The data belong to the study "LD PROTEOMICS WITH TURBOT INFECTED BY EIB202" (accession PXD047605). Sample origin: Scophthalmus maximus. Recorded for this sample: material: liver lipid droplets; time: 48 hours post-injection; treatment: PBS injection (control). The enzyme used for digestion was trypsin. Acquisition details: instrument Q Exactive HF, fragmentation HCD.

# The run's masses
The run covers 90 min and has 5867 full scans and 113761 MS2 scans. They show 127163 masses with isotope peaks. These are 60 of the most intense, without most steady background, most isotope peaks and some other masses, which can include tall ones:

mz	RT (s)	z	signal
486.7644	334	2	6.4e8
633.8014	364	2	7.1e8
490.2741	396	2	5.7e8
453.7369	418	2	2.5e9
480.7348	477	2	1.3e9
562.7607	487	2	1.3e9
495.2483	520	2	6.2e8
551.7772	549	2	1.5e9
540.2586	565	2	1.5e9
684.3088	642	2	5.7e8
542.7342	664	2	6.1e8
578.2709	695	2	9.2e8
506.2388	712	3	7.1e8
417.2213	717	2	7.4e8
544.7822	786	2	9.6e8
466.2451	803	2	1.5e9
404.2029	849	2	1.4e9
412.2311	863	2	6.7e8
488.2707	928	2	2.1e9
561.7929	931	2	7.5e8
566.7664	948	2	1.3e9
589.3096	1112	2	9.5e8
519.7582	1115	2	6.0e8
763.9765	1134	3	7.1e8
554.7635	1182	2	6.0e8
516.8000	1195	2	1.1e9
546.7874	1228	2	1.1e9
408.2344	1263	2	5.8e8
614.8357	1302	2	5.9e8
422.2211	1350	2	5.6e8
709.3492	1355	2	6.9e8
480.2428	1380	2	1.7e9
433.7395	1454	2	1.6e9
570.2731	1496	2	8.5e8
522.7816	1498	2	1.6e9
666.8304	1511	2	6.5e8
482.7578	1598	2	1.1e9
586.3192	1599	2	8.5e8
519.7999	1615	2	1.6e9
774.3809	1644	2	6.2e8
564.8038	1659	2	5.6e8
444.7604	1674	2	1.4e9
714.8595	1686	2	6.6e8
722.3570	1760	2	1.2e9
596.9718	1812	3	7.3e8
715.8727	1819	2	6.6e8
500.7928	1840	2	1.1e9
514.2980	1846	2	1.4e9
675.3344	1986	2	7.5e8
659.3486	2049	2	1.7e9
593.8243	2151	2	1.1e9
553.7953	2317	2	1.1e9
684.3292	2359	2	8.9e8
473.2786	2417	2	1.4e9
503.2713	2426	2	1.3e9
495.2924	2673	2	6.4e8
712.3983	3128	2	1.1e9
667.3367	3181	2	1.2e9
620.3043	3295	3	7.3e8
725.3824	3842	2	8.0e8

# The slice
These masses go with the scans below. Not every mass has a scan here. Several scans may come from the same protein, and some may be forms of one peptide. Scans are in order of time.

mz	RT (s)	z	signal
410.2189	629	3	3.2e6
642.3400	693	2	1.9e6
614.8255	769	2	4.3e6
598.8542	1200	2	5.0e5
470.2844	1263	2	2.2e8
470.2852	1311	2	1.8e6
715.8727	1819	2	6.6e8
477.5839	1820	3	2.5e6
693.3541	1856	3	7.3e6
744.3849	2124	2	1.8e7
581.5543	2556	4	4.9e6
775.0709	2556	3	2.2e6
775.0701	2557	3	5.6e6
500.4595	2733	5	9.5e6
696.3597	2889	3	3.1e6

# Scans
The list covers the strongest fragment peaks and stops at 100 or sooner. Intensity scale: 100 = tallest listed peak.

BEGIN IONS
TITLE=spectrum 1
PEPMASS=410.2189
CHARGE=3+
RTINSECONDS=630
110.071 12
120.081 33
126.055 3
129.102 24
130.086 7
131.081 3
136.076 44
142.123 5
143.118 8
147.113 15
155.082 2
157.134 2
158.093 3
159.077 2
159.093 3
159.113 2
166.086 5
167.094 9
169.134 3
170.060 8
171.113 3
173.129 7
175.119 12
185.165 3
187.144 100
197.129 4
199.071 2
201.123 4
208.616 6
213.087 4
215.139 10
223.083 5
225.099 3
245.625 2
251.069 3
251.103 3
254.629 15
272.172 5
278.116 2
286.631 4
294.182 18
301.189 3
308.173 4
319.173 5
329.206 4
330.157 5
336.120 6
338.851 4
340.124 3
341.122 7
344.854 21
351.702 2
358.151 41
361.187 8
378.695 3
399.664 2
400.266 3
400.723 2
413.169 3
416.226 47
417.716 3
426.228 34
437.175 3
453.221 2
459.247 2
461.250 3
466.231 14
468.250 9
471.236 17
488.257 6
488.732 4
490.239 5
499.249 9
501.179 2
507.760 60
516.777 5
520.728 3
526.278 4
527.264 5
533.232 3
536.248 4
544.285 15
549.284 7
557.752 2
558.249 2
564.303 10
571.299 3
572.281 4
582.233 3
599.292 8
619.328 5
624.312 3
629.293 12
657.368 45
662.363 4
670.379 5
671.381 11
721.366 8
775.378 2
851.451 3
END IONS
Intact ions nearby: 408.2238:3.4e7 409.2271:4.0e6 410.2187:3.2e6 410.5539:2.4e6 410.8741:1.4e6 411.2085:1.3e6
ID: TIYH[Carbamidomethyl]LQPSGR
Confidence: 0.90
Annotation:
- 110.071: imm H
- 136.076: imm Y
- 158.093: y1-NH3
- 175.119: y1
- 187.144: a2
- 197.129: b2-H2O
- 208.616: y4++
- 215.139: b2
- 308.173: internal-H[Carbamidomethyl]L
- 319.173: y3
- 330.157: internal-YH[Carbamidomethyl]-CO
- 358.151: internal-YH[Carbamidomethyl]
- 416.226: y4
- 417.716: y7-NH3++
- 426.228: y7++
- 471.236: internal-IYH[Carbamidomethyl]
- 507.760: y8++
- 526.278: y5-H2O
- 544.285: y5
- 564.303: y9++
- 572.281: b4
- 599.292: internal-YH[Carbamidomethyl]LQ
- 657.368: y6
- 851.451: y7

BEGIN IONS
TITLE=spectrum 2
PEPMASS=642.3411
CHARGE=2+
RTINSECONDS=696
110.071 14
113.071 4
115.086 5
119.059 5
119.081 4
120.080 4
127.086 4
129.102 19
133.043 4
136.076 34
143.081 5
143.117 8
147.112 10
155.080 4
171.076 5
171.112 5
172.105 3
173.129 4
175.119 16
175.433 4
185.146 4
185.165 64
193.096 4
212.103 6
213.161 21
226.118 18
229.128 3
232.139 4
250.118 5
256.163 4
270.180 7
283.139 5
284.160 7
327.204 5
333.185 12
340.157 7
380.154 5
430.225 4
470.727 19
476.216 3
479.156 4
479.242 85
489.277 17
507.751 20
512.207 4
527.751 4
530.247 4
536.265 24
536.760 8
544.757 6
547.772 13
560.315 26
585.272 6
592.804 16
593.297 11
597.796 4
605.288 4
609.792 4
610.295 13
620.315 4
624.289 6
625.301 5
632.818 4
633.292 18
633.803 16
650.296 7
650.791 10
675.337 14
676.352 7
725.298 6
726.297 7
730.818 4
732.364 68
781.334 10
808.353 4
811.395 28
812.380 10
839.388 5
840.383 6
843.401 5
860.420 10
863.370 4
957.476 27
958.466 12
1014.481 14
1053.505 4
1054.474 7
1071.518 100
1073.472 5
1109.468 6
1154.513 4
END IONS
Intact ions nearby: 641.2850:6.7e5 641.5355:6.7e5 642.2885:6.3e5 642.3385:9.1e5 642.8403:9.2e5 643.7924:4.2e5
ID: VIGGPQGDAGVTGR
Confidence: 0.99
Annotation:
- 127.086: internal-GP-CO
- 143.117: internal-IG-CO
- 155.080: internal-GP
- 171.112: internal-IG
- 175.119: y1
- 185.165: a2
- 212.103: internal-GGP
- 213.161: b2
- 226.118: internal-PQ
- 232.139: y2
- 270.180: b3
- 283.139: internal-GPQ
- 327.204: b4
- 333.185: y3
- 470.727: y10-NH3++
- 479.242: y10++
- 489.277: y5
- 507.751: y11++
- 527.751: y12-NH3++
- 536.265: y12++
- 560.315: y6
- 592.804: y13++
- 675.337: y7
- 732.364: y8
- 843.401: y9-NH3
- 860.420: y9
- 957.476: y10
- 1014.481: y11
- 1053.505: y12-H2O
- 1054.474: y12-NH3
- 1071.518: y12

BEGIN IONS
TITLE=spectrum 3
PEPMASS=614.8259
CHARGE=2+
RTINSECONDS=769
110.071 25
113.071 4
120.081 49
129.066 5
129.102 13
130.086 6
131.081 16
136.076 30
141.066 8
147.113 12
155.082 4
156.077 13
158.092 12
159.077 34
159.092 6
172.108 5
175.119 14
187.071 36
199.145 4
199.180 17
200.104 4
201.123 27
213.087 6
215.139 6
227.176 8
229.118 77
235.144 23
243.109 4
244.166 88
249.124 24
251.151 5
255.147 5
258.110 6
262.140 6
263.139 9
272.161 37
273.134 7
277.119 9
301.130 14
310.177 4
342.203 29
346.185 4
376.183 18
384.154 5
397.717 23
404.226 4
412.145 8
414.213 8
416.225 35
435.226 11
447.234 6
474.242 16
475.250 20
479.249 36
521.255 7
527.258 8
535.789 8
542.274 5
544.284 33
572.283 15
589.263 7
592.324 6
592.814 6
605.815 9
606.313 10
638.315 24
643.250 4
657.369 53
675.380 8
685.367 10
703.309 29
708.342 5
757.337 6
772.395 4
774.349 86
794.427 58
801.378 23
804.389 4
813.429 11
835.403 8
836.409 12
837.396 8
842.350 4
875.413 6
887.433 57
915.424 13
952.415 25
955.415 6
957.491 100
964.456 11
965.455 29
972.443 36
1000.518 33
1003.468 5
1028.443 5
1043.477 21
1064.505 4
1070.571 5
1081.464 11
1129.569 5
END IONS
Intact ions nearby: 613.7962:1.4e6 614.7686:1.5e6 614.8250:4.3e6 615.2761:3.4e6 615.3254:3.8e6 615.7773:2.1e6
The same neutral mass as scan 1, in a different charge state, but 2 min later. A modification may sit on another residue here, which would move the fragments between the two sites. Shared peaks include scan 1's b4, y1, y4, y5 and y6.
ID: [Carbamidomethyl]-TIYHLQPSGR
Confidence: 0.80
Annotation:
- 110.071: imm H
- 131.081: a1
- 136.076: imm Y
- 158.092: y1-NH3
- 159.077: b1
- 175.119: y1
- 244.166: a2
- 272.161: b2
- 397.717: y7++
- 414.213: internal-IYH
- 416.225: y4
- 435.226: b3
- 447.234: b7-NH3++
- 479.249: y8++
- 527.258: y5-NH3
- 535.789: y9++
- 542.274: internal-YHLQ
- 544.284: y5
- 572.283: b4
- 605.815: precursor-H2O++
- 606.313: precursor-NH3++
- 657.369: y6
- 685.367: b5
- 794.427: y7
- 813.429: b6
- 957.491: y8
- 1070.571: y9

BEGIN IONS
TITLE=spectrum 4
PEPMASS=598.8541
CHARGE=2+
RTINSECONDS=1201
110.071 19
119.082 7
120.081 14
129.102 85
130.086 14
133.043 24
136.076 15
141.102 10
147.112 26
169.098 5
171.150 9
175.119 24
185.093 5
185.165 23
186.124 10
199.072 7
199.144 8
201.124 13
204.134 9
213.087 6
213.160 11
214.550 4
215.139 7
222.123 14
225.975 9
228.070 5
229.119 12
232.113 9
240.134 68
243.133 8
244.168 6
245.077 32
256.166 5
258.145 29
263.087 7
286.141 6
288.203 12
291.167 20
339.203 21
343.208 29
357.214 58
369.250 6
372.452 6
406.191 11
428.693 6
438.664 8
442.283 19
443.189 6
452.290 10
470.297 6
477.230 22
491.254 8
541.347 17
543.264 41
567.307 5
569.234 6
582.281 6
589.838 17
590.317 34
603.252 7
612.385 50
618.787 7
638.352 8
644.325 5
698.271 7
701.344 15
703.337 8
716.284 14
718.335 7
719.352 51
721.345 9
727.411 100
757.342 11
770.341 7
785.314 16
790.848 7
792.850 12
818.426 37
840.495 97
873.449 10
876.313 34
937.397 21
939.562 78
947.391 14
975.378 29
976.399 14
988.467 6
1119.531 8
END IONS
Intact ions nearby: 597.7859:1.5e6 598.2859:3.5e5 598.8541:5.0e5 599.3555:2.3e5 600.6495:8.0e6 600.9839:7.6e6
ID: EKVIDAVVPAR
Confidence: 0.99
Annotation:
- 175.119: y1
- 240.134: b2-H2O
- 258.145: b2
- 286.141: internal-DAV
- 339.203: b3-H2O
- 343.208: y3
- 357.214: b3
- 452.290: b4-H2O
- 470.297: b4
- 541.347: y5
- 612.385: y6
- 638.352: b6-H2O
- 727.411: y7
- 840.495: y8
- 939.562: y9

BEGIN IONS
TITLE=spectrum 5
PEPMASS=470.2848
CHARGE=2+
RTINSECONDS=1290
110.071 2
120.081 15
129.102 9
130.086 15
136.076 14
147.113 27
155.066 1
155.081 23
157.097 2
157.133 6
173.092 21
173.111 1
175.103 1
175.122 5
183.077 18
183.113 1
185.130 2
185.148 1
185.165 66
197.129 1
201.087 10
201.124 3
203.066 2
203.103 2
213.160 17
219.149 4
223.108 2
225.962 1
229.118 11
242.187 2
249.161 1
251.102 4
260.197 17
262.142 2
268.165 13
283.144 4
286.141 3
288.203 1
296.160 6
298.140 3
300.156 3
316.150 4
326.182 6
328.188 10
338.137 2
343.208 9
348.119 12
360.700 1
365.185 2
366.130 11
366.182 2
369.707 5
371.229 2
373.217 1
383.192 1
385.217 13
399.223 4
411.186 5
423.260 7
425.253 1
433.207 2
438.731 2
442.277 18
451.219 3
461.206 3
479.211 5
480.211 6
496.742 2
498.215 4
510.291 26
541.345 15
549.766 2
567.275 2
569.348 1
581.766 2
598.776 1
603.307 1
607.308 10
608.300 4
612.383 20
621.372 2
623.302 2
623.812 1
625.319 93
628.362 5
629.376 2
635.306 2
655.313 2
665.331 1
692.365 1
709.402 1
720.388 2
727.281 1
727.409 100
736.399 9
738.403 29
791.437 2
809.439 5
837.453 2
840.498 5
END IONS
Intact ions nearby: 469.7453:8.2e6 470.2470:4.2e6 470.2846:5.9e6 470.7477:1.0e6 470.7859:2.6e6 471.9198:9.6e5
Against scan 4, this peptide measures about 257.14 Da lighter. Recurring here: scan 4's y3, y5, y6, y7 and y8. Shifted by that mass: scan 4's b4 to 213.160 (b2 here).
ID: VIDAVVPAR
Confidence: 0.99
Annotation:
- 185.165: a2
- 213.160: b2
- 268.165: internal-VPA
- 286.141: internal-DAV
- 300.156: internal-IDA
- 326.182: y3-NH3
- 328.188: b3
- 343.208: y3
- 371.229: a4
- 399.223: b4
- 425.253: y4-NH3
- 442.277: y4
- 541.345: y5
- 612.383: y6
- 709.402: y7-H2O
- 727.409: y7
- 840.498: y8

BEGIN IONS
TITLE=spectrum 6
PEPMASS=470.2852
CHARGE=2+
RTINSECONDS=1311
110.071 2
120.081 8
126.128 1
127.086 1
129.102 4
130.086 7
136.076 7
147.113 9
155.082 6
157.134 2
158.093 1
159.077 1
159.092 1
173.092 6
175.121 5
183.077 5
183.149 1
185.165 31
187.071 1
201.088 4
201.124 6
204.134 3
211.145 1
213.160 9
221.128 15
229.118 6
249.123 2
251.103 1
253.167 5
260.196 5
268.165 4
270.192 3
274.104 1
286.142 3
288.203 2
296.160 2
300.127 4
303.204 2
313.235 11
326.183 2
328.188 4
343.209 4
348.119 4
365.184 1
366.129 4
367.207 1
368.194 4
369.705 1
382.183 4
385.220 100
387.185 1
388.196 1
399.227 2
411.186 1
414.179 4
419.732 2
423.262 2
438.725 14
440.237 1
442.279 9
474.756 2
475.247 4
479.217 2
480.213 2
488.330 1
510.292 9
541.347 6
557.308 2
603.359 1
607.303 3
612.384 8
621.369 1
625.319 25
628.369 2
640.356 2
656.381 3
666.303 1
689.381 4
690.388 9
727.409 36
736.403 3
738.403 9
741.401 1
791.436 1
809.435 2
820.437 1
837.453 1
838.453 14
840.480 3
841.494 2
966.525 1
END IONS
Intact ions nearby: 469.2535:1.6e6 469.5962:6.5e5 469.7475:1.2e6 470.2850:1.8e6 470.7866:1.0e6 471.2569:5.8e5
Same precursor as scan 5 and at about the same time. Recurring here: that scan's b2, b3, b4, y3, y4, y5, y6 and y7.
ID: VIDAVVPAR
Confidence: 0.99
Annotation:
- 158.093: y1-NH3
- 175.121: y1
- 185.165: a2
- 213.160: b2
- 268.165: internal-VPA
- 286.142: internal-DAV
- 326.183: y3-NH3
- 328.188: b3
- 343.209: y3
- 399.227: b4
- 442.279: y4
- 541.347: y5
- 612.384: y6
- 727.409: y7

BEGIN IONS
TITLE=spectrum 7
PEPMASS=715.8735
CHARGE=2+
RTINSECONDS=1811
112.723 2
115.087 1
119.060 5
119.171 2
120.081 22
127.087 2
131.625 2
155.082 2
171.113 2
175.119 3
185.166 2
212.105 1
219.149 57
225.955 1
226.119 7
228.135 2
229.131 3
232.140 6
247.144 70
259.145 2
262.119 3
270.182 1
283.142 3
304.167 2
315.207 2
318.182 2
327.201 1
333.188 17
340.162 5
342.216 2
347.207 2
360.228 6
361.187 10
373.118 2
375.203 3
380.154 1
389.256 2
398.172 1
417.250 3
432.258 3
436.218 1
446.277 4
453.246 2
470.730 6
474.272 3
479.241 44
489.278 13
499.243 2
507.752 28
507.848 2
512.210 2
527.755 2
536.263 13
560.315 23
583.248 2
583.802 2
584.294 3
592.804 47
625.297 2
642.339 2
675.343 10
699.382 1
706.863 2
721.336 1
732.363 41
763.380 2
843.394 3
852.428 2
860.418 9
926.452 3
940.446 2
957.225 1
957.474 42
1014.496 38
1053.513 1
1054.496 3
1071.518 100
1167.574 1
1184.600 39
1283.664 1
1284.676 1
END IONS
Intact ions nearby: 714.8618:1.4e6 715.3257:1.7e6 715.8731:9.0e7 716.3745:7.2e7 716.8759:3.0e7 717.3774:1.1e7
Against scan 2, this peptide measures about 147.06 Da heavier. Recurring here: that scan's y9, y10, y10++, y11, y11++, y12, y12++ and y13++. Shifted by that mass: that scan's b2 to 360.228 (b3 here), b3 to 417.250 (b4 here), b4 to 474.272 (b5 here).
ID: FVIGGPQGDAGVTGR
Confidence: 0.99
Annotation:
- 120.081: imm F
- 127.087: internal-GP-CO
- 155.082: internal-GP
- 171.113: internal-IG
- 175.119: y1
- 219.149: a2
- 226.119: internal-PQ
- 228.135: internal-IGG
- 229.131: b2-H2O
- 232.140: y2
- 247.144: b2
- 270.182: internal-VIG
- 283.142: internal-GPQ
- 327.201: internal-VIGG
- 333.188: y3
- 340.162: internal-GGPQ
- 342.216: b3-H2O
- 360.228: b3
- 389.256: a4
- 417.250: b4
- 432.258: y4
- 446.277: a5
- 470.730: y10-NH3++
- 474.272: b5
- 479.241: y10++
- 489.278: y5
- 499.243: y11-NH3++
- 507.752: y11++
- 536.263: y12++
- 560.315: y6
- 583.802: y13-H2O++
- 584.294: y13-NH3++
- 592.804: y13++
- 642.339: y14++
- 675.343: y7
- 699.382: b7
- 706.863: precursor-H2O++
- 732.363: y8
- 843.394: y9-NH3
- 860.418: y9
- 940.446: y10-NH3
- 957.474: y10
- 1014.496: y11
- 1053.513: y12-H2O
- 1054.496: y12-NH3
- 1071.518: y12
- 1167.574: y13-NH3
- 1184.600: y13
- 1283.664: y14
- 1284.676: y14 iso1

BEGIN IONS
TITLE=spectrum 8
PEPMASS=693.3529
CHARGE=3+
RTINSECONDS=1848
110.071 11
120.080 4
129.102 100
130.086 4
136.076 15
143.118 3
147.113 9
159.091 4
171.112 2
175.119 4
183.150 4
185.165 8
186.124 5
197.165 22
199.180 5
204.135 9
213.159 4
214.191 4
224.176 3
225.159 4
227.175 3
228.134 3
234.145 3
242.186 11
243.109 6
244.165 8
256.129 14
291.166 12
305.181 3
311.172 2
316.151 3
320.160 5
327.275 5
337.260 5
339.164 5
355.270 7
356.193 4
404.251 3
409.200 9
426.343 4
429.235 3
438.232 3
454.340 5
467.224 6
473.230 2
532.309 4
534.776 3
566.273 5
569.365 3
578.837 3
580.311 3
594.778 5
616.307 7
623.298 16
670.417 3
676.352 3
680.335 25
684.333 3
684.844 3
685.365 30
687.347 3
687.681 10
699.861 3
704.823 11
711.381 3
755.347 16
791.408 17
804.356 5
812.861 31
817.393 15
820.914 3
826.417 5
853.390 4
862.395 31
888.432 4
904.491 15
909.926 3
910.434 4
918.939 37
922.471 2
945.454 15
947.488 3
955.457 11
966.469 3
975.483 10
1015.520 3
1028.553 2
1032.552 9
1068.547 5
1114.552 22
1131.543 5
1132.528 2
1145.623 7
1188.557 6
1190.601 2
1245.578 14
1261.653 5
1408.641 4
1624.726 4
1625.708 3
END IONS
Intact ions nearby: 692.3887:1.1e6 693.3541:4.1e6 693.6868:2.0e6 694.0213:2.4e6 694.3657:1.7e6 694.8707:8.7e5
ID: KIIVDTYGGWGAHGGGAFSGK
Confidence: 0.99
Annotation:
- 110.071: imm H
- 120.080: imm F
- 129.102: y1-H2O
- 130.086: y1-NH3
- 136.076: imm Y
- 147.113: y1
- 159.091: imm W
- 185.165: internal-IV-CO
- 186.124: y2-H2O
- 199.180: internal-II-CO
- 204.135: y2
- 213.159: internal-IV
- 214.191: a2
- 224.176: b2-H2O
- 225.159: b2-NH3
- 227.175: internal-II
- 242.186: b2
- 243.109: internal-GGGA
- 291.166: y3
- 316.151: internal-VDT
- 327.275: a3
- 337.260: b3-H2O
- 355.270: b3
- 409.200: y9++
- 426.343: a4
- 429.235: internal-IVDT
- 438.232: y4
- 454.340: b4
- 473.230: y11++
- 566.273: y12++
- 569.365: b5
- 594.778: y13++
- 623.298: y14++
- 670.417: b6
- 680.335: y8
- 687.347: precursor-H2O+++
- 687.681: precursor-NH3+++
- 699.861: b13++
- 704.823: y15++
- 755.347: y16++
- 804.356: y17-NH3++
- 812.861: y17++
- 817.393: y9
- 820.914: b17++
- 853.390: y18-H2O++
- 862.395: y18++
- 888.432: y10
- 909.926: y19-H2O++
- 910.434: y19-NH3++
- 918.939: y19++
- 945.454: y11
- 966.469: b20++
- 975.483: y20++
- 1131.543: y12
- 1188.557: y13
- 1245.578: y14
- 1261.653: b12
- 1408.641: y15
- 1624.726: y17

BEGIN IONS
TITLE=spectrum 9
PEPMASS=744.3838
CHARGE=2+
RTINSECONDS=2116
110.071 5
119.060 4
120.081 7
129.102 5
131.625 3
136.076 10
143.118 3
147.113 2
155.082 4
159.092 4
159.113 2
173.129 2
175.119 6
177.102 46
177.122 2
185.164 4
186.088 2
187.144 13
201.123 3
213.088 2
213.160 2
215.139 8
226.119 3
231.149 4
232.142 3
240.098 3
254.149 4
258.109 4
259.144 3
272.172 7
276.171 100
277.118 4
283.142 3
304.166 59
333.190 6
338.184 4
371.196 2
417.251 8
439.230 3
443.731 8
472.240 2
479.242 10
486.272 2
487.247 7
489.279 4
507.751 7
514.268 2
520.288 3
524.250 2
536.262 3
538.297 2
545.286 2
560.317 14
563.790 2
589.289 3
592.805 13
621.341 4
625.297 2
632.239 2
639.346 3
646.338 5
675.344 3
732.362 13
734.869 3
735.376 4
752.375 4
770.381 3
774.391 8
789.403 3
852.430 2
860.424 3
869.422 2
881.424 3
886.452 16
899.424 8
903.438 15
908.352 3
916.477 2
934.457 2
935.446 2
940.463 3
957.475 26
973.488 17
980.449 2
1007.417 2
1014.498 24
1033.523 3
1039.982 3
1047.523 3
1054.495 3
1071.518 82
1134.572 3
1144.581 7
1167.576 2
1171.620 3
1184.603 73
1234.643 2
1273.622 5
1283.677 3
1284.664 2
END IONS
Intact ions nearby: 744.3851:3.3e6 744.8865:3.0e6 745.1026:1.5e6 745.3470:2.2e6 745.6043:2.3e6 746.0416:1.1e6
Compared with scan 7, this peptide measures about 57.02 Da heavier. Shared peaks include that scan's y10++, y11, y11++, y12, y12++, y13, y13++ and y14. Moved by the same mass: that scan's b2 to 304.166, b3 to 417.251.
ID: [Carbamidomethyl]-FVIGGPQGDAGVTGR
Confidence: 0.75
Annotation:
- 120.081: imm F
- 155.082: internal-GP
- 173.129: internal-VT-CO
- 175.119: y1
- 177.102: a1
- 185.164: internal-VI-CO
- 186.088: internal-QG
- 201.123: internal-VT
- 213.160: internal-VI
- 226.119: internal-PQ
- 232.142: y2
- 276.171: a2
- 283.142: internal-GPQ
- 304.166: b2
- 333.190: y3
- 417.251: b3
- 479.242: y10++
- 489.279: y5
- 507.751: y11++
- 536.262: y12++
- 560.317: y6
- 592.805: y13++
- 675.344: y7
- 732.362: y8
- 735.376: precursor-H2O++
- 860.424: y9
- 957.475: y10
- 1014.498: y11
- 1054.495: y12-NH3
- 1071.518: y12
- 1167.576: y13-NH3
- 1184.603: y13
- 1283.677: y14

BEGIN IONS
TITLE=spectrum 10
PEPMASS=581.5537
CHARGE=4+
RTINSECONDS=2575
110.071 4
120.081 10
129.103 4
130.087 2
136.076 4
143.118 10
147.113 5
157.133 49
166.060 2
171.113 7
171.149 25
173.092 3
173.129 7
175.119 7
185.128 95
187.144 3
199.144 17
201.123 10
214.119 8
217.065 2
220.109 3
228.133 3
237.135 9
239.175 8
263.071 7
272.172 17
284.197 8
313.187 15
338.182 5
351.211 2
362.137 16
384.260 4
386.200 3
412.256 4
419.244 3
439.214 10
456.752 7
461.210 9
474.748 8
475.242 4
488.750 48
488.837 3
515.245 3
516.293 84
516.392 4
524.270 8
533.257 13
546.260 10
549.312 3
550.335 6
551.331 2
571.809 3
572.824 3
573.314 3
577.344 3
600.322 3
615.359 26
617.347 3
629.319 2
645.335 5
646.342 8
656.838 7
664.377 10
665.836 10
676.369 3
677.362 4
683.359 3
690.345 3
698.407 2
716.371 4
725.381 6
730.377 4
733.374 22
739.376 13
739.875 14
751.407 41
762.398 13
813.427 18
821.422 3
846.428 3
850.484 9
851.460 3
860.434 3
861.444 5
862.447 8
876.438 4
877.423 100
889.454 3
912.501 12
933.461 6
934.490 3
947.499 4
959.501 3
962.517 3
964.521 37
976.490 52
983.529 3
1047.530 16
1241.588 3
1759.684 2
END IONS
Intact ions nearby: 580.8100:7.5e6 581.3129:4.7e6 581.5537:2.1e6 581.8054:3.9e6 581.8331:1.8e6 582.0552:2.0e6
ID: VHTIVVSVQHDDFISLEEQK
Confidence: 0.90
Annotation:
- 110.071: imm H
- 120.081: imm F
- 129.103: y1-H2O
- 130.087: y1-NH3
- 147.113: y1
- 237.135: b2
- 338.182: b3
- 386.200: y3-H2O
- 488.750: y8-NH3++
- 515.245: y4-H2O
- 533.257: y4
- 550.335: b5
- 629.319: y5-NH3
- 646.342: y5
- 656.838: b12-H2O++
- 665.836: b12++
- 730.377: b13-H2O++
- 733.374: y6
- 739.376: b13++
- 739.875: b13++ iso1
Further peaks fit a co-eluting peptide: VVNVSSFVGVR/2 at m/z 581.83, with y1 175.119, b2 199.144, b3 313.187, b4 412.256, y5 577.344, y6 664.377, y7 751.407, y8 850.484, y9 964.521

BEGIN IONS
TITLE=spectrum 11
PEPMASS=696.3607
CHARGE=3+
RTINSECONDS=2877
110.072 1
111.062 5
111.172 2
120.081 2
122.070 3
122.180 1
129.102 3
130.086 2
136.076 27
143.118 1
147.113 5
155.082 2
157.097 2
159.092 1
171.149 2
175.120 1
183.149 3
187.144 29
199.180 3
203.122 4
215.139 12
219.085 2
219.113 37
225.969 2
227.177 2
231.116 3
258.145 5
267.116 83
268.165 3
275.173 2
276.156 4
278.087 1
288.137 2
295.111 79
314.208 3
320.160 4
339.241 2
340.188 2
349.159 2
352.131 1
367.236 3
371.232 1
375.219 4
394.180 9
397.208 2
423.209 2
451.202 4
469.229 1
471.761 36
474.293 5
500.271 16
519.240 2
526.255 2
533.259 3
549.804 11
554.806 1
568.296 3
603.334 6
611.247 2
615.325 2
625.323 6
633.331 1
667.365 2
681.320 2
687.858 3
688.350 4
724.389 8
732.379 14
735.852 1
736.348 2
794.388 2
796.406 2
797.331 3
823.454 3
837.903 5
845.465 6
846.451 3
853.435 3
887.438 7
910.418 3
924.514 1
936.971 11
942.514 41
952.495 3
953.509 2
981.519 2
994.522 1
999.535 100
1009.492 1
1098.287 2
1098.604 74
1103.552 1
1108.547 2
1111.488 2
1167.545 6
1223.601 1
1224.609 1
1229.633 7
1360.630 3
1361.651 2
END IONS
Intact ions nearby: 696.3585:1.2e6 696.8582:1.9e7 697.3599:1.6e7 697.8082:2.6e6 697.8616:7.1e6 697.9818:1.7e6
Against scan 10, this peptide measures about 236.13 Da lighter. The peaks in common include that scan's y1 and y4. Moved by the same mass: that scan's b5 to 314.208 (b3 here).
ID: TIVVSVQHDDFISLEEQK
Confidence: 0.90
Annotation:
- 110.072: imm H
- 120.081: imm F
- 129.102: y1-H2O
- 130.086: y1-NH3
- 147.113: y1
- 187.144: a2
- 215.139: b2
- 258.145: y2-NH3
- 275.173: y2
- 314.208: b3
- 533.259: y4
- 735.852: y12-H2O++
- 736.348: y12-NH3++
- 794.388: y13++
- 837.903: y14++
- 846.451: y7
- 887.438: y15++
- 936.971: y16++
- 1108.547: y9
- 1224.609: b11-NH3
- 1360.630: y11

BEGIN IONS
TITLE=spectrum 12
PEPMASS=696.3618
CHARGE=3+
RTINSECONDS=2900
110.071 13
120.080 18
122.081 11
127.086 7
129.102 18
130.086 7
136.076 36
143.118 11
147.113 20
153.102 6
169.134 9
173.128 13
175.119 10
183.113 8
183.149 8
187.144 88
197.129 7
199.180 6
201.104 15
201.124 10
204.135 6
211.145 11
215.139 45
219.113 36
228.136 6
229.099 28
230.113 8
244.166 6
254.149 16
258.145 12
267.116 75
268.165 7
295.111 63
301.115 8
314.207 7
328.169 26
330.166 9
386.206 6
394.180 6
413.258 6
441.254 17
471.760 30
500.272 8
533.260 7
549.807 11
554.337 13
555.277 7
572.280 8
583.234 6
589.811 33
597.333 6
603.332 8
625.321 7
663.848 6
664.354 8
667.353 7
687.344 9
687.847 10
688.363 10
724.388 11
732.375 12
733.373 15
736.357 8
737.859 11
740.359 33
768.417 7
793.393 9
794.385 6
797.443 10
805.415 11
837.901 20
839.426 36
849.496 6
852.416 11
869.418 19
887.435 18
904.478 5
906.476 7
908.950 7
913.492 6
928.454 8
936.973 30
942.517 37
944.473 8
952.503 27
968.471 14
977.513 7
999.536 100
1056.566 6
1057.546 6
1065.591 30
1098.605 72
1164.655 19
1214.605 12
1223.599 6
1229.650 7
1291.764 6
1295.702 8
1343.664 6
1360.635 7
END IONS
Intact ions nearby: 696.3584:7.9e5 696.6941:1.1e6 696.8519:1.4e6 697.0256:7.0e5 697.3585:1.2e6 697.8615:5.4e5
Same precursor as scan 11 and at about the same time. Shared peaks include scan 11's b3, y1, y4, y11, y13++, y14++, y15++ and y16++.
ID: TIVVSVQHDDFISLEEQK
Confidence: 0.99
Annotation:
- 110.071: imm H
- 120.080: imm F
- 129.102: y1-H2O
- 130.086: y1-NH3
- 147.113: y1
- 187.144: a2
- 197.129: b2-H2O
- 215.139: b2
- 258.145: y2-NH3
- 314.207: b3
- 330.166: internal-SLE
- 386.206: y3-H2O
- 533.260: y4
- 733.373: y6
- 794.385: y13++
- 837.901: y14++
- 887.435: y15++
- 928.454: y16-NH3++
- 936.973: y16++
- 1360.635: y11

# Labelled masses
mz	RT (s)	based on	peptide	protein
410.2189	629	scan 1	TIYH[Carbamidomethyl]LQPSGR	mat1a
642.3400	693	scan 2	VIGGPQGDAGVTGR	mat1a
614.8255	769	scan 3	[Carbamidomethyl]-TIYHLQPSGR (uncertain)	mat1a, if the peptide is right
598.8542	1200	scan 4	EKVIDAVVPAR	mat1a
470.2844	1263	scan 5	VIDAVVPAR	mat1a
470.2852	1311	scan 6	VIDAVVPAR	mat1a
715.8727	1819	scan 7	FVIGGPQGDAGVTGR	mat1a
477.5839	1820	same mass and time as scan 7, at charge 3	FVIGGPQGDAGVTGR	mat1a
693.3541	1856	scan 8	KIIVDTYGGWGAHGGGAFSGK	mat1a
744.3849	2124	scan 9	[Carbamidomethyl]-FVIGGPQGDAGVTGR (uncertain)	mat1a, if the peptide is right
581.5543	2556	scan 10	VHTIVVSVQHDDFISLEEQK	mat1a
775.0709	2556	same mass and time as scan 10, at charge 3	VHTIVVSVQHDDFISLEEQK	mat1a
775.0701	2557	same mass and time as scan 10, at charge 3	VHTIVVSVQHDDFISLEEQK	mat1a
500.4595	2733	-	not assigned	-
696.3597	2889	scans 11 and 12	TIVVSVQHDDFISLEEQK	mat1a

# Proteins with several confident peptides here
- Scans 1, 2, 4, 5, 6, 7, 8, 10, 11 and 12: 8 peptides of S-adenosylmethionine synthase (mat1a, A0A2U9CGH2). These scans cover residues 192-211, 216-226 and 232-277 of its 387 residues. Scans 3 and 9 may belong here too.